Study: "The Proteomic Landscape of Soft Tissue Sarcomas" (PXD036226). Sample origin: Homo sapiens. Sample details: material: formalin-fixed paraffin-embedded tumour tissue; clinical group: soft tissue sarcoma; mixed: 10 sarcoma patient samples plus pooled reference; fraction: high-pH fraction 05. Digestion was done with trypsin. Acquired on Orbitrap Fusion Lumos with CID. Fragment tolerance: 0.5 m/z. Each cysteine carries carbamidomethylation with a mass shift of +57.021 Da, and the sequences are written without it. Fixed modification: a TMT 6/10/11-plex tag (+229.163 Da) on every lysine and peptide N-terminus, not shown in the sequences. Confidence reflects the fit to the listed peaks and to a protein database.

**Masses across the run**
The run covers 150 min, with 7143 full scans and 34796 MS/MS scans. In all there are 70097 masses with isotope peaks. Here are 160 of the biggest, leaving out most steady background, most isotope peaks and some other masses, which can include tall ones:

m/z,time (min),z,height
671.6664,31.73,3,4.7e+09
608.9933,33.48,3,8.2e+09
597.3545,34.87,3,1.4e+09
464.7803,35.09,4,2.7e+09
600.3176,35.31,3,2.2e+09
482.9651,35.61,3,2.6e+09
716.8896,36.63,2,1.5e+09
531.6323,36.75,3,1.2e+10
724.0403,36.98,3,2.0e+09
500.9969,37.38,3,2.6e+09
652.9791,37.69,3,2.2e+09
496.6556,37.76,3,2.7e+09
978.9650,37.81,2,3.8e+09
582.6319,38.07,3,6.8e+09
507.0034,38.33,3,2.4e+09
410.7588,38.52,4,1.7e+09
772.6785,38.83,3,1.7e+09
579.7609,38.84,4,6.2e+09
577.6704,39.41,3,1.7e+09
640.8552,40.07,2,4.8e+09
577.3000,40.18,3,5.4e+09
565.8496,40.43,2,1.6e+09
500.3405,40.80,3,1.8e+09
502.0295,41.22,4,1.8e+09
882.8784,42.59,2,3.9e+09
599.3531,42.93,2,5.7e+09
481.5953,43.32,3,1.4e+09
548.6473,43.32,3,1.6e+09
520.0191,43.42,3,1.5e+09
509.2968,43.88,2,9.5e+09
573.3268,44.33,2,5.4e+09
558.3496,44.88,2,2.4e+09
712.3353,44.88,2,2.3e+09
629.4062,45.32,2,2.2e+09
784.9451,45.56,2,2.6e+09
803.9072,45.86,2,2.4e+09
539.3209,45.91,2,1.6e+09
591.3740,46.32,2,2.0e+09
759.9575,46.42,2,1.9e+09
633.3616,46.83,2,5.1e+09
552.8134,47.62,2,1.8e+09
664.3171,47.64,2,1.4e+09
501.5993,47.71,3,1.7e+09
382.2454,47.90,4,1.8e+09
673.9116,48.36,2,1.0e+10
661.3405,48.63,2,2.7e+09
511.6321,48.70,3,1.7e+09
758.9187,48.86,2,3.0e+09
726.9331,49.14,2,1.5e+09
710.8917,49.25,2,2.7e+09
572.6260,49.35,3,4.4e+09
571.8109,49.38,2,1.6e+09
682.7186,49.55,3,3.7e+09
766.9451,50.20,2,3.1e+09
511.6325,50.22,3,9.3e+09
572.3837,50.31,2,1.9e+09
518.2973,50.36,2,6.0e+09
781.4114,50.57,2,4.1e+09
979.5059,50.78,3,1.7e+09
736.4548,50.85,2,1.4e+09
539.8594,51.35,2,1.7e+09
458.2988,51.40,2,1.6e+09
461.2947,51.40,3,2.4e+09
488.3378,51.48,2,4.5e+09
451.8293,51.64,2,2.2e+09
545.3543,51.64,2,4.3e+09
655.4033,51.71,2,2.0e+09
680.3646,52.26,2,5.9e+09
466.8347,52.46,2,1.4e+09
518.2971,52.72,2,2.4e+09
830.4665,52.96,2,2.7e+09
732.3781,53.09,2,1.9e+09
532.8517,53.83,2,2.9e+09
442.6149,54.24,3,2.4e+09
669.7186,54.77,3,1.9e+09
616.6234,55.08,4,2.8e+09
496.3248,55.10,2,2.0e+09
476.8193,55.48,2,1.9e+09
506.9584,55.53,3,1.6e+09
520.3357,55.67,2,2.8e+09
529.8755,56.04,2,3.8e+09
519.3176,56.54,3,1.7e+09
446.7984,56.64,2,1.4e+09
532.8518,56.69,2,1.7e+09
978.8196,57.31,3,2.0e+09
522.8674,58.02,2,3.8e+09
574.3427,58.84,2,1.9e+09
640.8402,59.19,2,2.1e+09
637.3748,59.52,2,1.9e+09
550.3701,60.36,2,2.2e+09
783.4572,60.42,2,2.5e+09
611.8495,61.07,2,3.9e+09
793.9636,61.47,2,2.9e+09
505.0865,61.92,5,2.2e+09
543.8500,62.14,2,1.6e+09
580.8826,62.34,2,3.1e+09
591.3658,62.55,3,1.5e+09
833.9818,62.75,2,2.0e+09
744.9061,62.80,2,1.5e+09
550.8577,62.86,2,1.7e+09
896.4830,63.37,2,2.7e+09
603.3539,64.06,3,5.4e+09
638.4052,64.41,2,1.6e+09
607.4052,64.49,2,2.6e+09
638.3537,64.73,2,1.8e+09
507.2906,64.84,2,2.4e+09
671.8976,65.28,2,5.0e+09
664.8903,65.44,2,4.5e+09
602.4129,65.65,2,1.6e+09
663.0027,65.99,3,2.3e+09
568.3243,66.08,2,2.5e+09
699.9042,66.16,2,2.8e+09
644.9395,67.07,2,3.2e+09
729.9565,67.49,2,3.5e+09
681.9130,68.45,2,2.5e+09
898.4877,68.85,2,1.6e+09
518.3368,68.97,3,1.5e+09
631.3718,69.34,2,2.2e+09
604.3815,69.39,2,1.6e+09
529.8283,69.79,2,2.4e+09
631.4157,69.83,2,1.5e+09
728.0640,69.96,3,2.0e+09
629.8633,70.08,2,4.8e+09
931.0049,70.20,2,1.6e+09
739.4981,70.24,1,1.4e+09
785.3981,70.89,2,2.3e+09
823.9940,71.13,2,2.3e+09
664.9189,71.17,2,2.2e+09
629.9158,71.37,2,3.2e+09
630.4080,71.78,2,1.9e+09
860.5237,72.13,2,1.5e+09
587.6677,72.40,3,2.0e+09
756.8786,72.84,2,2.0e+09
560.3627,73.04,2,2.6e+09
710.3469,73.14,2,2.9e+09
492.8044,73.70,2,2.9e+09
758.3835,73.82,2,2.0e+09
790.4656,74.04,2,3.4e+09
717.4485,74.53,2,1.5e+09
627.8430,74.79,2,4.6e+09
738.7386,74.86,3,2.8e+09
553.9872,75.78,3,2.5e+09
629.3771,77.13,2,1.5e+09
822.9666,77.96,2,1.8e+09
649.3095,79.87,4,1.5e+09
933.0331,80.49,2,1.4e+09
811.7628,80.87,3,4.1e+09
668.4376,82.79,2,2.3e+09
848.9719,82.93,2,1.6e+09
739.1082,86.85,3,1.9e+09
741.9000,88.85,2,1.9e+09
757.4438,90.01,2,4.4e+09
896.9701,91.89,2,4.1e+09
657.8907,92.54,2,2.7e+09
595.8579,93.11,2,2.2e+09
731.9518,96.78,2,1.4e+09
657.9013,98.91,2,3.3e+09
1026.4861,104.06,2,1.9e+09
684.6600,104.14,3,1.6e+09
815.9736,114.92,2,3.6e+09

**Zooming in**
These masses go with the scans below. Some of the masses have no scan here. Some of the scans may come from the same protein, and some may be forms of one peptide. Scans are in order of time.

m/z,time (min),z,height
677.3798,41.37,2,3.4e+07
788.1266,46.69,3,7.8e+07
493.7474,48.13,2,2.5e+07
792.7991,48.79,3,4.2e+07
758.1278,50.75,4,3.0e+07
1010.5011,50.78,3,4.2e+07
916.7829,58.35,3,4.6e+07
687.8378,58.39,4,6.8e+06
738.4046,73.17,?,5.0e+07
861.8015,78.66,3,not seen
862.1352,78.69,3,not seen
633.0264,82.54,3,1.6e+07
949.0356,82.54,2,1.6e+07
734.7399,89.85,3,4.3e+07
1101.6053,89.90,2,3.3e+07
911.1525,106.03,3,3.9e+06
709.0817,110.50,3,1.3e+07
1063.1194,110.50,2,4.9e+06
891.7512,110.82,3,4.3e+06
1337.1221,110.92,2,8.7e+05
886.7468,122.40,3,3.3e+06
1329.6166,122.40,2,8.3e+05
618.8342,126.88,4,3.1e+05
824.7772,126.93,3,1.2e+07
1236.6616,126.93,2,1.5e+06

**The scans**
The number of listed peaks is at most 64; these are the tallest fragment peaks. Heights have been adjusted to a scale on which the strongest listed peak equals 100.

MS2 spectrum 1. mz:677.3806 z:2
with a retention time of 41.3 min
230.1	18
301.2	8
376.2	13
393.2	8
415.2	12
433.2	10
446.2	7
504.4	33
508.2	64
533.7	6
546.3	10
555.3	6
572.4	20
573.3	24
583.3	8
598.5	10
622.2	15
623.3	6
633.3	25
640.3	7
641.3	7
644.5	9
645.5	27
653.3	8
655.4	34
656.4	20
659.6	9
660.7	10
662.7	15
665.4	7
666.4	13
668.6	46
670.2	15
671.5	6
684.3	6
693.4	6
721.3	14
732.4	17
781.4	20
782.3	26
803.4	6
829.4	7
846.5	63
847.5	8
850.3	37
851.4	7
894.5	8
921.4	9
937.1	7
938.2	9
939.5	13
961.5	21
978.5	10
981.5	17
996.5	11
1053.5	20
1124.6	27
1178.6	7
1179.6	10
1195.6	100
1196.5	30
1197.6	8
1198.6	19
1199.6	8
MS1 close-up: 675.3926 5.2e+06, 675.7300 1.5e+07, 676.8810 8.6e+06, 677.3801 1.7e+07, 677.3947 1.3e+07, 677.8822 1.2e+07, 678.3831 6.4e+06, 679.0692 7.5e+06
Fragment matches: 376.2 y1, 433.2 y2, 504.4 y3, 633.3 y4, 732.4 y5, 846.5 y6, 961.5 y7, 393.2 b1, 508.2 b2, 622.2 b3, 721.3 b4, 850.3 b5, 921.4 b6, 978.5 b7, 415.2 y2-H2O, 829.4 y6-NH3, 693.4 a4, 668.6 precursor-H2O²⁺, 623.3 b3 isotope, 847.5 y6 isotope, 851.4 b5 isotope
Assignment: YN(deam)NVEAGK [0.98]

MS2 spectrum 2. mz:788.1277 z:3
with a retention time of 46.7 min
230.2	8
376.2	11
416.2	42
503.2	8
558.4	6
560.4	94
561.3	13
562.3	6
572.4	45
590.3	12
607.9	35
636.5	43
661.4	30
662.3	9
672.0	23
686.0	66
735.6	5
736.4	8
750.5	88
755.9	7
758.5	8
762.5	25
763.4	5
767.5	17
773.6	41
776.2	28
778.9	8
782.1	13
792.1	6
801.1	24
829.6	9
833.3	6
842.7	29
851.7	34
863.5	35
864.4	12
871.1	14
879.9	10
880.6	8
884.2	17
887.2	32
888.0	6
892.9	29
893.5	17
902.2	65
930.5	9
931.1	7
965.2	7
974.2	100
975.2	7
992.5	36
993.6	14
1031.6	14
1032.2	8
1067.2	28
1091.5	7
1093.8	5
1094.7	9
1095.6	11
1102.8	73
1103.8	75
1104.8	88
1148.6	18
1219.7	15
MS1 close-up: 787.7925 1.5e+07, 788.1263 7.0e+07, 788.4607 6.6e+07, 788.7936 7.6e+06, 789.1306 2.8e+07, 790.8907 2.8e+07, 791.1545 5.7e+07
Fragment matches: 376.2 y1, 560.4 y3, 661.4 y4, 762.5 y5, 863.5 y6, 992.5 y7, 1091.5 y8, 1148.6 y9, 1219.7 y10, 887.2 y13²⁺, 930.5 y14²⁺, 974.2 y15²⁺, 1031.6 y16²⁺, 416.2 b2, 503.2 b3, 590.3 b4, 607.9 b8²⁺, 636.5 b9²⁺, 686.0 b10²⁺, 750.5 b11²⁺, 801.1 b12²⁺, 851.7 b13²⁺, 902.2 b14²⁺, 829.6 y12-H2O²⁺, 965.2 y15-H2O²⁺, 792.1 b12-H2O²⁺, 842.7 b13-H2O²⁺, 758.5 a6, 572.4 b7²⁺ or b4-H2O, 782.1 precursor-H2O³⁺, 561.3 y3 isotope, 662.3 y4 isotope, 763.4 y5 isotope, 864.4 y6 isotope, 993.6 y7 isotope
Assignment: ADSSPVKAGVETTTPSK [0.99]

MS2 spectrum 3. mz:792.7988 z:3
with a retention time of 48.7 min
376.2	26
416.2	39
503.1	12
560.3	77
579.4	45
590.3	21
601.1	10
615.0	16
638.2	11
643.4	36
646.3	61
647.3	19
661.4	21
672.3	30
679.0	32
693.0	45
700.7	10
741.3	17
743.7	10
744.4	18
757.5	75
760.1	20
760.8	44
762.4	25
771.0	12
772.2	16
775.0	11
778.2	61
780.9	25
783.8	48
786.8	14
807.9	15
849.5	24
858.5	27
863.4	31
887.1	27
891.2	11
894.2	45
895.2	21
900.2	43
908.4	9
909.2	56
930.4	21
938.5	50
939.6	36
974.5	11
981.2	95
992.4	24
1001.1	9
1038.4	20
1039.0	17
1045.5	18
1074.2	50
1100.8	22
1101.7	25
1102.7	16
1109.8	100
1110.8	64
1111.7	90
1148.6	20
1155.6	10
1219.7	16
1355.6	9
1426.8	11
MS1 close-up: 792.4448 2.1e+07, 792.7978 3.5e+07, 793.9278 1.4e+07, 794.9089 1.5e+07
Fragment matches: no ion series assigned
Assignment: unknown

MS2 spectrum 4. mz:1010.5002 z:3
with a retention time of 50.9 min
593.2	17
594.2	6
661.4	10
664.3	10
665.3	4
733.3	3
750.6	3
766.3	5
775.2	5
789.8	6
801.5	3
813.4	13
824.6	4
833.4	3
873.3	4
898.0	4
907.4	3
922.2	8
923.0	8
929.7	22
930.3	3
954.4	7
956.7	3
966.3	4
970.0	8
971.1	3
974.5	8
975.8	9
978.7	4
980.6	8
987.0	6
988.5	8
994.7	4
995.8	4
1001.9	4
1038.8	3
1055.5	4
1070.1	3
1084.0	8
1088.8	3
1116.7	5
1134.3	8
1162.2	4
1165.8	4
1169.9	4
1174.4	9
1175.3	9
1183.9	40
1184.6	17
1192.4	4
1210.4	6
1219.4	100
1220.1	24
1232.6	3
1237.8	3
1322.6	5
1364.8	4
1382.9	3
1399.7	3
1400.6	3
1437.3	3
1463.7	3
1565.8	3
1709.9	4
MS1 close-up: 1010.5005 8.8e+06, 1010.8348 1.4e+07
Fragment matches: 593.2 y5, 664.3 y6, 1364.8 y10, 1463.7 y11, 954.4 b6, 1055.5 b7, 661.4 b9²⁺, 833.4 b13²⁺, 1134.3 b16²⁺, 1183.9 b17²⁺, 1219.4 b18²⁺, 813.4 b18³⁺, 1382.9 b21²⁺, 975.8 b22³⁺, 1174.4 b8-H2O or b17-H2O²⁺, 594.2 y5 isotope, 665.3 y6 isotope
Assignment: SYSCQVTHEGSTVE(me)KTVAPTECS [0.85]

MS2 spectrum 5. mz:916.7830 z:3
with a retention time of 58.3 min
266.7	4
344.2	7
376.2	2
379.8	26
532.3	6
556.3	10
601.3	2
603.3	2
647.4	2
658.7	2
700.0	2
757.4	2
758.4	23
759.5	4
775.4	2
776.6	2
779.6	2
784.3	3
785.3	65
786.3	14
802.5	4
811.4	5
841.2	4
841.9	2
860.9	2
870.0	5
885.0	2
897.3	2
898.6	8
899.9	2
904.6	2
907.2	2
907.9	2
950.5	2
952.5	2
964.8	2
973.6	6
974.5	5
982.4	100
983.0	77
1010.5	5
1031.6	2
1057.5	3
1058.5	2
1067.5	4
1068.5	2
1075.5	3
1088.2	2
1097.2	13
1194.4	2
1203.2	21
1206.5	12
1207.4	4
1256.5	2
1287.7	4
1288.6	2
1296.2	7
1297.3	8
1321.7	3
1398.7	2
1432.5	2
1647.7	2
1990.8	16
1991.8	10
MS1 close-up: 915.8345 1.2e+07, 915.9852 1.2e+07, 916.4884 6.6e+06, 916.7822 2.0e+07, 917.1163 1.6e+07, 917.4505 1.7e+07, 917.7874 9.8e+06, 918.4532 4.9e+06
Fragment matches: 532.3 y2, 266.7 y2²⁺, 758.4 y4, 379.8 y4²⁺, 1075.5 y7, 1398.7 y9, 870.0 y12²⁺, 982.4 y14²⁺, 1097.2 y16²⁺, 1203.2 y18²⁺, 802.5 y18³⁺, 344.2 b1, 556.3 b3, 785.3 b5, 1010.5 b7, 1067.5 b8, 1990.8 b15, 1287.7 b18²⁺, 1057.5 y7-H2O, 973.6 y14-H2O²⁺, 759.5 y4 isotope, 786.3 b5 isotope, 1058.5 y7-H2O isotope, 1068.5 b8 isotope, 1991.8 b15 isotope
Assignment: NPDNDPQGPWCYTTDPEKR [0.99]

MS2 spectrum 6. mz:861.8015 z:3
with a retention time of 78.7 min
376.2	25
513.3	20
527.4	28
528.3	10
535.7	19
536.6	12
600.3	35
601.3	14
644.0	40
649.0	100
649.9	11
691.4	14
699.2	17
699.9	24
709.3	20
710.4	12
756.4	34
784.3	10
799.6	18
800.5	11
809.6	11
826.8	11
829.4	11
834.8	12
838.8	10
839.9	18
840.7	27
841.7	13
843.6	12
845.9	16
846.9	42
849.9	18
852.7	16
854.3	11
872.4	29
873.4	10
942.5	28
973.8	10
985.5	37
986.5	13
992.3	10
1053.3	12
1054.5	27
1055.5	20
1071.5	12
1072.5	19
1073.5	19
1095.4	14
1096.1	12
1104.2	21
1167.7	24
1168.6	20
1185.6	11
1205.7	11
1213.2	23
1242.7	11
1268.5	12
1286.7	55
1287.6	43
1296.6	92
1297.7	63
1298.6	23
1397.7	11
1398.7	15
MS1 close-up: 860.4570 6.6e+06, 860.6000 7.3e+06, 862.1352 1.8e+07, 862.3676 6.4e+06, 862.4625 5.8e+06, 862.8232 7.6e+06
Fragment matches: 942.5 y5, 1071.5 y6, 1297.7 y8, 1398.7 y9, 699.9 y9²⁺, 1096.1 y17²⁺, 709.3 b5, 872.4 b6, 985.5 b7, 1072.5 b8, 1185.6 b9, 1286.7 b10, 644.0 b10²⁺, 756.4 y4 or y10²⁺, 1054.5 b8-H2O or y6-NH3, 873.4 b6 isotope, 986.5 b7 isotope, 1287.6 b10 isotope, 1298.6 y8 isotope
Assignment: YAASSYLSLTPEQ(deam)WKSHR [0.55] or YAASSYLSLTPEQWKSHR at M+1 [0.40]
The extra dalton could be deamidation or an isotope peak.

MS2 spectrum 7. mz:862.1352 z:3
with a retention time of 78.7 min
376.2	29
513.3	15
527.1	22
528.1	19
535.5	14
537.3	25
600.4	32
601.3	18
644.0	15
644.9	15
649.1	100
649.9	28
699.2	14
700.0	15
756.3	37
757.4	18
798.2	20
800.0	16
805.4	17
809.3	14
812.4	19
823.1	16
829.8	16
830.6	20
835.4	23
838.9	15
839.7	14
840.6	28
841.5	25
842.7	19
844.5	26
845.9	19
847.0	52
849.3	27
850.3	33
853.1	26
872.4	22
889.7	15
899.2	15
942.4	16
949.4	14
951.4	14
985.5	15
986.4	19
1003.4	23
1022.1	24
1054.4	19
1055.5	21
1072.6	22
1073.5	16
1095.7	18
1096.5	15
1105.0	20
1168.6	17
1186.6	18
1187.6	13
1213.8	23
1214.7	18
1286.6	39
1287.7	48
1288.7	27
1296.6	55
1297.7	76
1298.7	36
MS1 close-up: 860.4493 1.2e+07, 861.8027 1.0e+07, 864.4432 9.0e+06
Fragment matches: 942.4 y5, 1297.7 y8, 700.0 y9²⁺, 800.0 y11²⁺, 872.4 b6, 985.5 b7, 1072.6 b8, 1286.6 b10, 644.0 b10²⁺, 756.3 y4 or y10²⁺, 1054.4 b8-H2O or y6-NH3, 1073.5 b8 isotope, 1298.7 y8 isotope
Assignment: YAASSYLSLTPEQ(deam)WKSHR at M+1 [0.85]

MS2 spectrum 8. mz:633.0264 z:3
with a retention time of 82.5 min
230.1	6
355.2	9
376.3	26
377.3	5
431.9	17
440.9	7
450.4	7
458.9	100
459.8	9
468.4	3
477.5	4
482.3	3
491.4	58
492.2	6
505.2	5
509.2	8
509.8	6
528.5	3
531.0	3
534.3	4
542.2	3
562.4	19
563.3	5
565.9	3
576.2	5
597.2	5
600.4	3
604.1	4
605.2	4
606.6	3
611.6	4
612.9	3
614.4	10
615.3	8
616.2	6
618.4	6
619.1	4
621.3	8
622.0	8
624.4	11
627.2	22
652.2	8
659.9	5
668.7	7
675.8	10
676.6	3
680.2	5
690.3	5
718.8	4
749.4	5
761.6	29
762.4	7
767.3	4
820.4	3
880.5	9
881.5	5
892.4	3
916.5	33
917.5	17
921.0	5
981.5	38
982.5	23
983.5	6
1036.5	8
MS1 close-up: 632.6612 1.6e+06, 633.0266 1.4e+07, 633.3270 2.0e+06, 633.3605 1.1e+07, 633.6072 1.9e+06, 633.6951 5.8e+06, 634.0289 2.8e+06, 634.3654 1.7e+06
Fragment matches: 376.3 y1, 562.4 y2, 690.3 y3, 916.5 y5, 458.9 y5²⁺, 565.9 y7²⁺, 767.3 b5, 880.5 b6, 981.5 b7, 491.4 b7²⁺, 761.6 b11²⁺, 749.4 b5-H2O, 431.9 b6-H2O²⁺, 627.2 precursor-H2O³⁺, 377.3 y1 isotope, 563.3 y2 isotope, 881.5 b6 isotope, 917.5 y5 isotope, 982.5 b7 isotope
Assignment: SSYLSLTPEQWK [0.99]

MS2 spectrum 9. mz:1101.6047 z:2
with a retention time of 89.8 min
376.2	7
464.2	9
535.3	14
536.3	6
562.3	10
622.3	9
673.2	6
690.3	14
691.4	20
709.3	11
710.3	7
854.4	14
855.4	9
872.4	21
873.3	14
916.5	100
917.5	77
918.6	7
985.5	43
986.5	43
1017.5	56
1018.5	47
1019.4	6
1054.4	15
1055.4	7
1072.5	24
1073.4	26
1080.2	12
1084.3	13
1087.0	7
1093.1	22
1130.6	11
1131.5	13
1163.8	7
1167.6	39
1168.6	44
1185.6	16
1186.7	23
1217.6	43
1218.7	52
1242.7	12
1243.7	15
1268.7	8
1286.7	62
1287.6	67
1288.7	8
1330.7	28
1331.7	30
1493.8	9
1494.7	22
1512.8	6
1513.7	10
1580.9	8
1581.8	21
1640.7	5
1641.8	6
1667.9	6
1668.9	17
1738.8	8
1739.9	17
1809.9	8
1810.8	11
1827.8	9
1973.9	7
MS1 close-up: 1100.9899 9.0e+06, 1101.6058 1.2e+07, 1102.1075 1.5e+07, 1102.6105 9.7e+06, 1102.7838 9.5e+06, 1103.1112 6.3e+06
Against scan 8, this peptide measures about 305.14 Da heavier. Shared peaks include that scan's y1, y2, y3 and y5. Moved by the same mass: that scan's b5 to 1072.5 (b8 here), b6 to 1185.6 (b9 here), b7 to 1286.7 (b10 here).
Fragment matches: 376.2 y1, 562.3 y2, 690.3 y3, 916.5 y5, 1017.5 y6, 1130.6 y7, 1217.6 y8, 1330.7 y9, 1493.8 y10, 1580.9 y11, 1667.9 y12, 1738.8 y13, 464.2 b2, 535.3 b3, 622.3 b4, 709.3 b5, 872.4 b6, 985.5 b7, 1072.5 b8, 1185.6 b9, 1286.7 b10, 1512.8 b12, 1640.7 b13, 673.2 y3-NH3, 691.4 b5-H2O, 854.4 b6-H2O, 1054.4 b8-H2O, 1167.6 b9-H2O, 1268.7 b10-H2O, 1494.7 b12-H2O, 1809.9 y14 or b14-NH3, 536.3 b3 isotope, 855.4 b6-H2O isotope, 873.3 b6 isotope, 1055.4 b8-H2O isotope, 1641.8 b13 isotope
Assignment: YAASSYLSLTPEQWK [0.99]

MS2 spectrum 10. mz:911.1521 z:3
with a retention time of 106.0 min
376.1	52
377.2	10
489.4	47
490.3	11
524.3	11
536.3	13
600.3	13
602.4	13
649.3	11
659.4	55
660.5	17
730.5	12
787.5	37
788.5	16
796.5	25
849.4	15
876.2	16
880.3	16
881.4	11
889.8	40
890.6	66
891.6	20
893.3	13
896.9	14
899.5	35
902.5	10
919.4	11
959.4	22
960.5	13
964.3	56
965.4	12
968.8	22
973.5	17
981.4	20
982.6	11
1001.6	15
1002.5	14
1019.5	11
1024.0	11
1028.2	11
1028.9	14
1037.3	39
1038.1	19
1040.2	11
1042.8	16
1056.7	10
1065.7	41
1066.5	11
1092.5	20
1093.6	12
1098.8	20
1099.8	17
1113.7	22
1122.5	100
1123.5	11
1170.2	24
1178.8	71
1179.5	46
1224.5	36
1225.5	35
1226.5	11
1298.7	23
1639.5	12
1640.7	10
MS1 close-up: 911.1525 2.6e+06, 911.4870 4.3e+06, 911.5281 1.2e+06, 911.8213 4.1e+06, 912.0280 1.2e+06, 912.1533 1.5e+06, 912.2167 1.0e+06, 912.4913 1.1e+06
Fragment matches: 376.1 y1, 489.4 y2, 602.4 y3, 659.4 y4, 730.5 y5, 787.5 y6, 1092.5 y9, 876.2 y15²⁺, 880.3 b5, 981.4 b6, 1224.5 b8, 1639.5 b12, 899.5 b14²⁺, 1001.6 b16²⁺, 1037.3 b17²⁺, 1065.7 b18²⁺, 1178.8 b20²⁺, 890.6 b14-H2O²⁺, 1056.7 y18²⁺ or b18-H2O²⁺, 377.2 y1 isotope, 490.3 y2 isotope, 660.5 y4 isotope, 788.5 y6 isotope, 881.4 b5 isotope, 1093.6 y9 isotope, 1225.5 b8 isotope, 1640.7 b12 isotope
Assignment: TECFITGWGETQGTFGAGLLK [0.99]

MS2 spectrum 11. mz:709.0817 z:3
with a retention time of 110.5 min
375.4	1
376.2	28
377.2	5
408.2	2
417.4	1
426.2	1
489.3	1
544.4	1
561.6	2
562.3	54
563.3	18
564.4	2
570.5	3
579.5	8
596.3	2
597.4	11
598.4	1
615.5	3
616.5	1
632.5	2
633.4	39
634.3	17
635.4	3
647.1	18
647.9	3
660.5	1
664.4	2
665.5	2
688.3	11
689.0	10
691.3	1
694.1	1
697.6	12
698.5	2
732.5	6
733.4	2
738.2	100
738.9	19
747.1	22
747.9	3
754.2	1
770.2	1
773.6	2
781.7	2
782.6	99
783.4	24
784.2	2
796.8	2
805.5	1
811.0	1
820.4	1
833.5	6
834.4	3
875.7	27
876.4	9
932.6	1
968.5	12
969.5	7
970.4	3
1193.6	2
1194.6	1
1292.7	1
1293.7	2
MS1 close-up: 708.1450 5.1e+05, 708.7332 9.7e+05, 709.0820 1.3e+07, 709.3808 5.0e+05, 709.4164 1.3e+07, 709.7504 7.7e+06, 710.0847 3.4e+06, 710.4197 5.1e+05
Fragment matches: 376.2 y1, 562.3 y2, 633.4 y3, 732.5 y4, 833.5 y5, 579.5 y9²⁺, 968.5 b6, 1193.6 b9, 597.4 b9²⁺, 1292.7 b10, 647.1 b10²⁺, 697.6 b11²⁺, 747.1 b12²⁺, 782.6 b13²⁺, 875.7 b14²⁺, 570.5 y9-H2O²⁺, 688.3 b11-H2O²⁺, 738.2 b12-H2O²⁺, 773.6 b13-H2O²⁺, 783.4 y12-NH3²⁺ or y12-H2O²⁺, 377.2 y1 isotope, 563.3 y2 isotope, 634.3 y3 isotope, 733.4 y4 isotope, 834.4 y5 isotope, 969.5 b6 isotope, 1194.6 b9 isotope
Assignment: LISDFYPGAVTVAWK [0.99]

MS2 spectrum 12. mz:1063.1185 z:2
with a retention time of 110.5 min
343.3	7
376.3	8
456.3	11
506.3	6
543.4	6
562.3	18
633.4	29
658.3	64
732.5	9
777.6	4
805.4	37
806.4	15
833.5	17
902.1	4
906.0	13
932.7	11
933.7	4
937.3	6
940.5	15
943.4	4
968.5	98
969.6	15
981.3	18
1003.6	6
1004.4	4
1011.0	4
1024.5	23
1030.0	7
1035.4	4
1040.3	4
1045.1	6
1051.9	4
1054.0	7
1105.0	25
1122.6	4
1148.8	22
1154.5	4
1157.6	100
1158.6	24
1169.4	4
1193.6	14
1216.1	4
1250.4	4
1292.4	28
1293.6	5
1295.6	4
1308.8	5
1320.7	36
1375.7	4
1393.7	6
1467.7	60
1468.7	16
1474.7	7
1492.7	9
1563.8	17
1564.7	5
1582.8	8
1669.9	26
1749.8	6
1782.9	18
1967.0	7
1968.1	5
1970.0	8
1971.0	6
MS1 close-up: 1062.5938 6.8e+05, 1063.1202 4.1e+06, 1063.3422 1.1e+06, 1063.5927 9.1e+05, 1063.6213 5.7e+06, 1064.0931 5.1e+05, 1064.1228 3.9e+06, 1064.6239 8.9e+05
The same neutral mass as scan 11, in a different charge state and at about the same time. Recurring here: that scan's b6, b9, y1, y2, y3, y4 and y5.
Fragment matches: 376.3 y1, 562.3 y2, 633.4 y3, 732.5 y4, 833.5 y5, 932.7 y6, 1003.6 y7, 1157.6 y9, 1320.7 y10, 1467.7 y11, 1582.8 y12, 1669.9 y13, 1782.9 y14, 343.3 b1, 456.3 b2, 543.4 b3, 658.3 b4, 805.4 b5, 968.5 b6, 1122.6 b8, 1193.6 b9, 1393.7 b11, 1492.7 b12, 1563.8 b13, 1749.8 b14, 1375.7 b11-H2O, 1474.7 b12-H2O, 777.6 a5, 940.5 a6, 1054.0 precursor-H2O²⁺, 806.4 b5 isotope, 933.7 y6 isotope, 969.6 b6 isotope, 1158.6 y9 isotope, 1468.7 y11 isotope
Assignment: LISDFYPGAVTVAWK [0.99]

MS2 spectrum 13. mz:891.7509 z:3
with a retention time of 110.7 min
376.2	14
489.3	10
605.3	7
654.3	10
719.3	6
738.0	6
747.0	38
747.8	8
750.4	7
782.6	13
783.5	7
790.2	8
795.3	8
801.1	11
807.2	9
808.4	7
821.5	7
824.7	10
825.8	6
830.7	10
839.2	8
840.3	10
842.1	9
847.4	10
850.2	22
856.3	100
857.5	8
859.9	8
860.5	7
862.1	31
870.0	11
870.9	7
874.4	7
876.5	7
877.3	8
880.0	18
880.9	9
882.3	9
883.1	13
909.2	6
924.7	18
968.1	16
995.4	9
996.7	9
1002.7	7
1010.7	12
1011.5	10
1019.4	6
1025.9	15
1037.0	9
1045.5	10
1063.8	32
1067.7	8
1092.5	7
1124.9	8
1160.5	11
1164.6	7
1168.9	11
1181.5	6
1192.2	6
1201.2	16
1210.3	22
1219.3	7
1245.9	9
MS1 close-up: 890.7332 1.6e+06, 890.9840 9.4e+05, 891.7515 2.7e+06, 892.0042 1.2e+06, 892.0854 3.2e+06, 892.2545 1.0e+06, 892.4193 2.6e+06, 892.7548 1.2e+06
Fragment matches: 654.3 y6, 840.3 y7, 996.7 y9, 1181.5 y11, 605.3 b3, 719.3 b4, 1045.5 b6, 1160.5 b7, 747.0 b10²⁺, 782.6 b11²⁺, 1010.7 b15²⁺, 1067.7 b16²⁺, 1124.9 b17²⁺, 1168.9 b18²⁺, 1219.3 b19²⁺, 1092.5 y10-H2O, 738.0 b10-H2O²⁺, 830.7 b12-H2O²⁺, 880.0 b13-H2O²⁺, 1210.3 b19-H2O²⁺
Assignment: VYINYYDM(ox)NAANVGWNN(deam)STFA [0.30] or VYINYYDM(ox)NAANVGWN(deam)NSTFA [0.25] or VYINYYDM(ox)NAAN(deam)VGWNNSTFA [0.20] or VYINYYDM(ox)N(deam)AANVGWNNSTFA [0.05]
The site of the modification is ambiguous.

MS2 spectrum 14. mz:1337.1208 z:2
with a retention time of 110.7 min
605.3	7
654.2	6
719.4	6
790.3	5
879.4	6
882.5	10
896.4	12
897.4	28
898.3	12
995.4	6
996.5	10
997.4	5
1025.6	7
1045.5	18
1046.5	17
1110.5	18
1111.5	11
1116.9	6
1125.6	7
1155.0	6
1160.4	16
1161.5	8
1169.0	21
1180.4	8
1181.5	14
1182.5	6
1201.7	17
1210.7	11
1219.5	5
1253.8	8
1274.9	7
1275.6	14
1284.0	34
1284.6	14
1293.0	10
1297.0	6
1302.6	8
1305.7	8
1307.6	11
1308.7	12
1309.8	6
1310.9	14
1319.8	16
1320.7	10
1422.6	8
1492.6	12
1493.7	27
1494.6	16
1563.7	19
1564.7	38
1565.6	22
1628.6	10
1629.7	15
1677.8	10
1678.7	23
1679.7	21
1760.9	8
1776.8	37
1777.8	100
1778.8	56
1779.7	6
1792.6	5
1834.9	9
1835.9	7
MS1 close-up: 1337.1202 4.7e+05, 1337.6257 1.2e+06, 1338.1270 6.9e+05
Fragment matches: 896.4 y8, 995.4 y9, 1180.4 y11, 1628.6 y15, 605.3 b3, 719.4 b4, 882.5 b5, 1045.5 b6, 1307.6 b8, 1422.6 b9, 1493.7 b10, 1564.7 b11, 1678.7 b12, 1777.8 b13, 1834.9 b14, 879.4 y8-NH3, 1760.9 b13-NH3, 1494.6 b10 isotope, 1565.6 b11 isotope, 1679.7 b12 isotope, 1778.8 b13 isotope, 1835.9 b14 isotope
Assignment: VYINYYDM(ox)N(deam)AANVGWNNSTFA [0.40] or VYINYYDM(ox)NAAN(deam)VGWNNSTFA [0.35] or VYINYYDM(ox)NAANVGWN(deam)NSTFA [0.10] or VYINYYDM(ox)NAANVGWNN(deam)STFA [0.10]
The site of the modification is ambiguous.

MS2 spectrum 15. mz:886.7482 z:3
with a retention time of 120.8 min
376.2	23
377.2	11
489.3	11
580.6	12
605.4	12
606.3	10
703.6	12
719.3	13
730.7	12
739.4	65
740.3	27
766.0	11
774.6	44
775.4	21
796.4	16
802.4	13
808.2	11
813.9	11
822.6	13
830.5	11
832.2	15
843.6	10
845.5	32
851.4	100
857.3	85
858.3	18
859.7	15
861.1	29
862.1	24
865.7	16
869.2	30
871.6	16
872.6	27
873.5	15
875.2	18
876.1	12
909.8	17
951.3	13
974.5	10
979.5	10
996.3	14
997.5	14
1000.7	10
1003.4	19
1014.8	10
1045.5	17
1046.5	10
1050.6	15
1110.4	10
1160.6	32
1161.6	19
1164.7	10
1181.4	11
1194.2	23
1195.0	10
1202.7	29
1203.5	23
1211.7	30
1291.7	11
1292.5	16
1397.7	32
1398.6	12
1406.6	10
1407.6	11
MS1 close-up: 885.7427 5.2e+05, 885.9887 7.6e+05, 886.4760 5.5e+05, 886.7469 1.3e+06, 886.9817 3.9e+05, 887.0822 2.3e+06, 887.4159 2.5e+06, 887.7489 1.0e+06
Fragment matches: 996.3 y9, 1110.4 y10, 1181.4 y11, 605.4 b3, 719.3 b4, 1045.5 b6, 1160.6 b7, 1291.7 b8, 1406.6 b9, 739.4 b10²⁺, 832.2 b12²⁺, 909.8 b14²⁺, 1003.4 b15²⁺, 1211.7 b19²⁺, 979.5 y9-NH3, 766.0 b11-H2O²⁺, 872.6 b13-H2O²⁺, 1202.7 b19-H2O²⁺, 1046.5 b6 isotope, 1161.6 b7 isotope, 1407.6 b9 isotope
Assignment: VYINYYDMN(deam)AANVGWNN(deam)STFA [0.40] or VYINYYDMN(deam)AANVGWN(deam)NSTFA [0.40] or VYINYYDMN(deam)AAN(deam)VGWNNSTFA [0.05]
The site of the modification is ambiguous.

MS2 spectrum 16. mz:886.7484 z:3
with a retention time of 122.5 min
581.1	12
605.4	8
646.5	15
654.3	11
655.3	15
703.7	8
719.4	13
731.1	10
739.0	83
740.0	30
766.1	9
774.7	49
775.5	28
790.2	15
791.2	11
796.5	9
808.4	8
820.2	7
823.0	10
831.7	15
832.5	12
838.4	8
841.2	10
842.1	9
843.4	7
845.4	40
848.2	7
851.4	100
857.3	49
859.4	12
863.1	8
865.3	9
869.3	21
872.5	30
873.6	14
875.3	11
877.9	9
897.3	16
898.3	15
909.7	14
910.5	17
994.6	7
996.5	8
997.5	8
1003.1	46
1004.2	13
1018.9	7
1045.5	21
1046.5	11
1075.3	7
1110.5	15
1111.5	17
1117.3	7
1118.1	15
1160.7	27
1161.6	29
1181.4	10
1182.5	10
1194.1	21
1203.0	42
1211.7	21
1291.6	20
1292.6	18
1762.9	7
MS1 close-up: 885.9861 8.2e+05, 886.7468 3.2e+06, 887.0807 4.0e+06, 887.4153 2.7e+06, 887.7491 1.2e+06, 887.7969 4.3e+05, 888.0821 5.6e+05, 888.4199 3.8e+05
Fragment matches: 654.3 y6, 897.3 y8, 996.5 y9, 1110.5 y10, 1181.4 y11, 605.4 b3, 719.4 b4, 1045.5 b6, 1160.7 b7, 1291.6 b8, 739.0 b10²⁺, 774.7 b11²⁺, 831.7 b12²⁺, 1003.1 b15²⁺, 1117.3 b17²⁺, 1211.7 b19²⁺, 766.1 b11-H2O²⁺, 823.0 b12-H2O²⁺, 872.5 b13-H2O²⁺, 1046.5 b6 isotope, 1292.6 b8 isotope
Assignment: VYINYYDMN(deam)AANVGWNN(deam)STFA [0.20] or VYINYYDMN(deam)AANVGWN(deam)NSTFA [0.15] or VYINYYDMNAAN(deam)VGWNN(deam)STFA [0.10] or VYINYYDMNAAN(deam)VGWN(deam)NSTFA [0.10]
The site of the modification is ambiguous.

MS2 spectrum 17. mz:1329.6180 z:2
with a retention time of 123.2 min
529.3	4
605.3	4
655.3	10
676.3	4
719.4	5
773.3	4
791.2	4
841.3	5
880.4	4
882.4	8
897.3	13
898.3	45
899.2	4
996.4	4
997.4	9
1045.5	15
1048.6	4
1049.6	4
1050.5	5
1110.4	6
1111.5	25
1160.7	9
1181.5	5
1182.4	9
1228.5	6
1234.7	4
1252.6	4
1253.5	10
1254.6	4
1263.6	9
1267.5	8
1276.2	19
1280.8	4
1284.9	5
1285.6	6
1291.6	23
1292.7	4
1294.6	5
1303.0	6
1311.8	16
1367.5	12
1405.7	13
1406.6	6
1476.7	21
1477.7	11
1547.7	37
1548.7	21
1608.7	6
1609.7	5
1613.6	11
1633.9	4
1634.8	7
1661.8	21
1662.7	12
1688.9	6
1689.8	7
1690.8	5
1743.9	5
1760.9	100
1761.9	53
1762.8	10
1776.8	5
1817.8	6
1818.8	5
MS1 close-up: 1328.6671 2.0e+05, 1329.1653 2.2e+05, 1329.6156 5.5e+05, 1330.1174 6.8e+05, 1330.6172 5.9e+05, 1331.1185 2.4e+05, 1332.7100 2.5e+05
Fragment matches: 655.3 y6, 841.3 y7, 898.3 y8, 997.4 y9, 1111.5 y10, 1182.4 y11, 1253.5 y12, 1367.5 y13, 1613.6 y15, 1776.8 y16, 605.3 b3, 719.4 b4, 882.4 b5, 1045.5 b6, 1160.7 b7, 1291.6 b8, 1405.7 b9, 1476.7 b10, 1547.7 b11, 1661.8 b12, 1760.9 b13, 1817.8 b14, 880.4 y8-H2O, 1743.9 b13-NH3, 1263.6 a8, 1633.9 a12, 899.2 y8 isotope, 1254.6 y12 isotope, 1292.7 b8 isotope, 1406.6 b9 isotope, 1477.7 b10 isotope, 1548.7 b11 isotope, 1662.7 b12 isotope, 1761.9 b13 isotope, 1818.8 b14 isotope
Assignment: VYINYYDMNAANVGWN(deam)N(deam)STFA [0.85]

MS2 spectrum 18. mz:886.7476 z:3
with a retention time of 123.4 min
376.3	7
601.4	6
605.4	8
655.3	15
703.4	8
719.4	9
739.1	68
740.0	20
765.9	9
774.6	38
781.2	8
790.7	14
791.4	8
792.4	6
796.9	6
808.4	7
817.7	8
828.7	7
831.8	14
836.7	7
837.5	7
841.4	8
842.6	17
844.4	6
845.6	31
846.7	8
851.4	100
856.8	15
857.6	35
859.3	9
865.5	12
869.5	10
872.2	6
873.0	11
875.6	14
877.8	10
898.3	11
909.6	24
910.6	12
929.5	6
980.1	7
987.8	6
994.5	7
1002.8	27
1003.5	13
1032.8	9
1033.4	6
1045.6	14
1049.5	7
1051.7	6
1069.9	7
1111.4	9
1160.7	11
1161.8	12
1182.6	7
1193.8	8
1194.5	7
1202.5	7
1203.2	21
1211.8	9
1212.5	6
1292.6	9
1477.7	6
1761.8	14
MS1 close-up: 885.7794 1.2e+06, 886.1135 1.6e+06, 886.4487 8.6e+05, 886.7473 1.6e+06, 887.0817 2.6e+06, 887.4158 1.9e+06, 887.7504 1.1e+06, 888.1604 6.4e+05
The same neutral mass as scan 17, at another charge and at about the same time. The peaks in common include scan 17's b4, b6, b7, y6, y7, y8, y10 and y11.
Fragment matches: 655.3 y6, 841.4 y7, 898.3 y8, 1111.4 y10, 1182.6 y11, 605.4 b3, 719.4 b4, 1045.6 b6, 1160.7 b7, 703.4 b9²⁺, 739.1 b10²⁺, 774.6 b11²⁺, 831.8 b12²⁺, 909.6 b14²⁺, 1002.8 b15²⁺, 1211.8 b19²⁺, 865.5 b5-NH3, 872.2 b13-H2O²⁺
Assignment: VYINYYDMNAANVGWN(deam)N(deam)STFA [0.70] or VYINYYDMNAAN(deam)VGWNN(deam)STFA [0.05] or VYINYYDMNAAN(deam)VGWN(deam)NSTFA [0.05]
The site of the modification is ambiguous.

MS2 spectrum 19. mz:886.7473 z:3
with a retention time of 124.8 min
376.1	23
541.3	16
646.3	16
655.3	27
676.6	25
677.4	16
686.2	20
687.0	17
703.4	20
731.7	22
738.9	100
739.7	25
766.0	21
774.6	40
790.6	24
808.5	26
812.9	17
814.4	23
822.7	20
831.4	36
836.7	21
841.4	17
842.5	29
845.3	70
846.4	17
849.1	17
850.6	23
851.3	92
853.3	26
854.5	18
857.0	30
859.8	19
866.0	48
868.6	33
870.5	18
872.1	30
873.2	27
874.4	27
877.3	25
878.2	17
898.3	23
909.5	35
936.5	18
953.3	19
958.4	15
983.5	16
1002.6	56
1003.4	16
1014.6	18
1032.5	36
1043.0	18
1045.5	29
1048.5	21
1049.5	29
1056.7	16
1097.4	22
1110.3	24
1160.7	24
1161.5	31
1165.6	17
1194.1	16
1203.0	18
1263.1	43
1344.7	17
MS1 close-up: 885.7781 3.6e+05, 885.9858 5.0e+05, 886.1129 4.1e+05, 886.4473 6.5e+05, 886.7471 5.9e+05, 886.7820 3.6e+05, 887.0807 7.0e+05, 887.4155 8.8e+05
Same neutral mass as scan 17, at another charge, but 2 min later. Recurring here: that scan's b6, b7, y6, y7 and y8.
Fragment matches: 655.3 y6, 841.4 y7, 898.3 y8, 1045.5 b6, 1160.7 b7, 738.9 b10²⁺, 774.6 b11²⁺, 831.4 b12²⁺, 909.5 b14²⁺, 1002.6 b15²⁺, 1161.5 b18²⁺, 872.1 b13-H2O²⁺
Assignment: VYINYYDMNAANVGWN(deam)N(deam)STFA [0.80]

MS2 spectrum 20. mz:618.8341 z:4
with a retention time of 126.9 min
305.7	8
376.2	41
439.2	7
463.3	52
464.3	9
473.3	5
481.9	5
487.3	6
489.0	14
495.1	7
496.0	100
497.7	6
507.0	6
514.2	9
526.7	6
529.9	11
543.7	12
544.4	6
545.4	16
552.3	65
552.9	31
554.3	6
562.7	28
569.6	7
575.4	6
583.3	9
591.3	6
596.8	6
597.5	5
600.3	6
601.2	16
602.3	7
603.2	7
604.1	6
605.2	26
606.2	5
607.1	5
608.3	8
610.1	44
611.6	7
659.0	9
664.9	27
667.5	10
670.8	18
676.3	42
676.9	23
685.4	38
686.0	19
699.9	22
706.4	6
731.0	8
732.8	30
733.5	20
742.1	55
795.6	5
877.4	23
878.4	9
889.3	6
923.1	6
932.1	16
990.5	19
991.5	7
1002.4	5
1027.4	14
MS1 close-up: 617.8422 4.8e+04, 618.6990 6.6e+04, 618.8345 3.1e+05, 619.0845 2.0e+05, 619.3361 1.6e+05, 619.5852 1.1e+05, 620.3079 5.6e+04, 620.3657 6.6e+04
Fragment matches: 376.2 y1, 463.3 y2, 305.7 y3²⁺, 685.4 y10²⁺, 742.1 y11²⁺, 706.4 b4, 877.4 b6, 990.5 b7, 496.0 b7²⁺, 552.3 b8²⁺, 731.0 b11²⁺, 932.1 b15²⁺, 464.3 y2 isotope, 878.4 b6 isotope, 991.5 b7 isotope
Assignment: LDFTGNLIEDIEDGTFSK [0.99]

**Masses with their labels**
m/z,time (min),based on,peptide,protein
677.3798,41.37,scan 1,YN(deam)NVEAGK,HMGCS2
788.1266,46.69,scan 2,ADSSPVKAGVETTTPSK,IGLC2 (or a close relative)
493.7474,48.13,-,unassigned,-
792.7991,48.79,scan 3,unassigned,-
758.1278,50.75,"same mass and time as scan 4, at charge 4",SYSCQVTHEGSTVE(me)KTVAPTECS,IGLC2 (or a close relative)
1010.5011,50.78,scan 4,SYSCQVTHEGSTVE(me)KTVAPTECS,IGLC2 (or a close relative)
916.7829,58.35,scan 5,NPDNDPQGPWCYTTDPEKR,PLG
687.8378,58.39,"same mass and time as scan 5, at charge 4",NPDNDPQGPWCYTTDPEKR,PLG
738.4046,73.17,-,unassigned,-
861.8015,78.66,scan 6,YAASSYLSLTPEQ(deam)WKSHR (uncertain),IGLC2 (or a close relative)
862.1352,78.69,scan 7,YAASSYLSLTPEQ(deam)WKSHR at M+1,IGLC2 (or a close relative)
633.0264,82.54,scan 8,SSYLSLTPEQWK,IGLC2 (or a close relative)
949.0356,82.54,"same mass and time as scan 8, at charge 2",SSYLSLTPEQWK,IGLC2 (or a close relative)
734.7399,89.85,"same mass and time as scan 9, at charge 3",YAASSYLSLTPEQWK,IGLC2 (or a close relative)
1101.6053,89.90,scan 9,YAASSYLSLTPEQWK,IGLC2 (or a close relative)
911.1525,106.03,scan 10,TECFITGWGETQGTFGAGLLK,PLG
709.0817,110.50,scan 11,LISDFYPGAVTVAWK,IGLC2 (or a close relative)
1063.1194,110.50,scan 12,LISDFYPGAVTVAWK,IGLC2 (or a close relative)
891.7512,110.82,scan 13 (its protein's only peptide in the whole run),VYINYYDM(ox)NAANVGWNN(deam)STFA (site uncertain),MIF (rests on one peptide)
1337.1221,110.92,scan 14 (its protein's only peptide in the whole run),VYINYYDM(ox)N(deam)AANVGWNNSTFA (site uncertain),MIF (rests on one peptide)
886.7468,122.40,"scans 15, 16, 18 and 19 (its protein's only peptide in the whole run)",VYINYYDMNAANVGWN(deam)N(deam)STFA (uncertain),"MIF, if the peptide is right (rests on one peptide)"
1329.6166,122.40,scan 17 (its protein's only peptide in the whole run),VYINYYDMNAANVGWN(deam)N(deam)STFA,MIF (rests on one peptide)
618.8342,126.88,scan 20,LDFTGNLIEDIEDGTFSK,OGN
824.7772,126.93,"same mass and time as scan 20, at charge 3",LDFTGNLIEDIEDGTFSK,OGN
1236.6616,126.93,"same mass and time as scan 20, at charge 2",LDFTGNLIEDIEDGTFSK,OGN

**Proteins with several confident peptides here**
- Scans 2, 4, 6, 7, 8, 9, 11 and 12: 6 peptides of Immunoglobulin lambda constant 2 (IGLC2, P0DOY2). These scans cover residues 29-60 and 66-106 of its 106 residues. Each could also come from a close relative.
- Scans 5 and 10: 2 peptides of Plasminogen (PLG, P00747). These scans cover residues 154-172 and 697-717 of its 810 residues.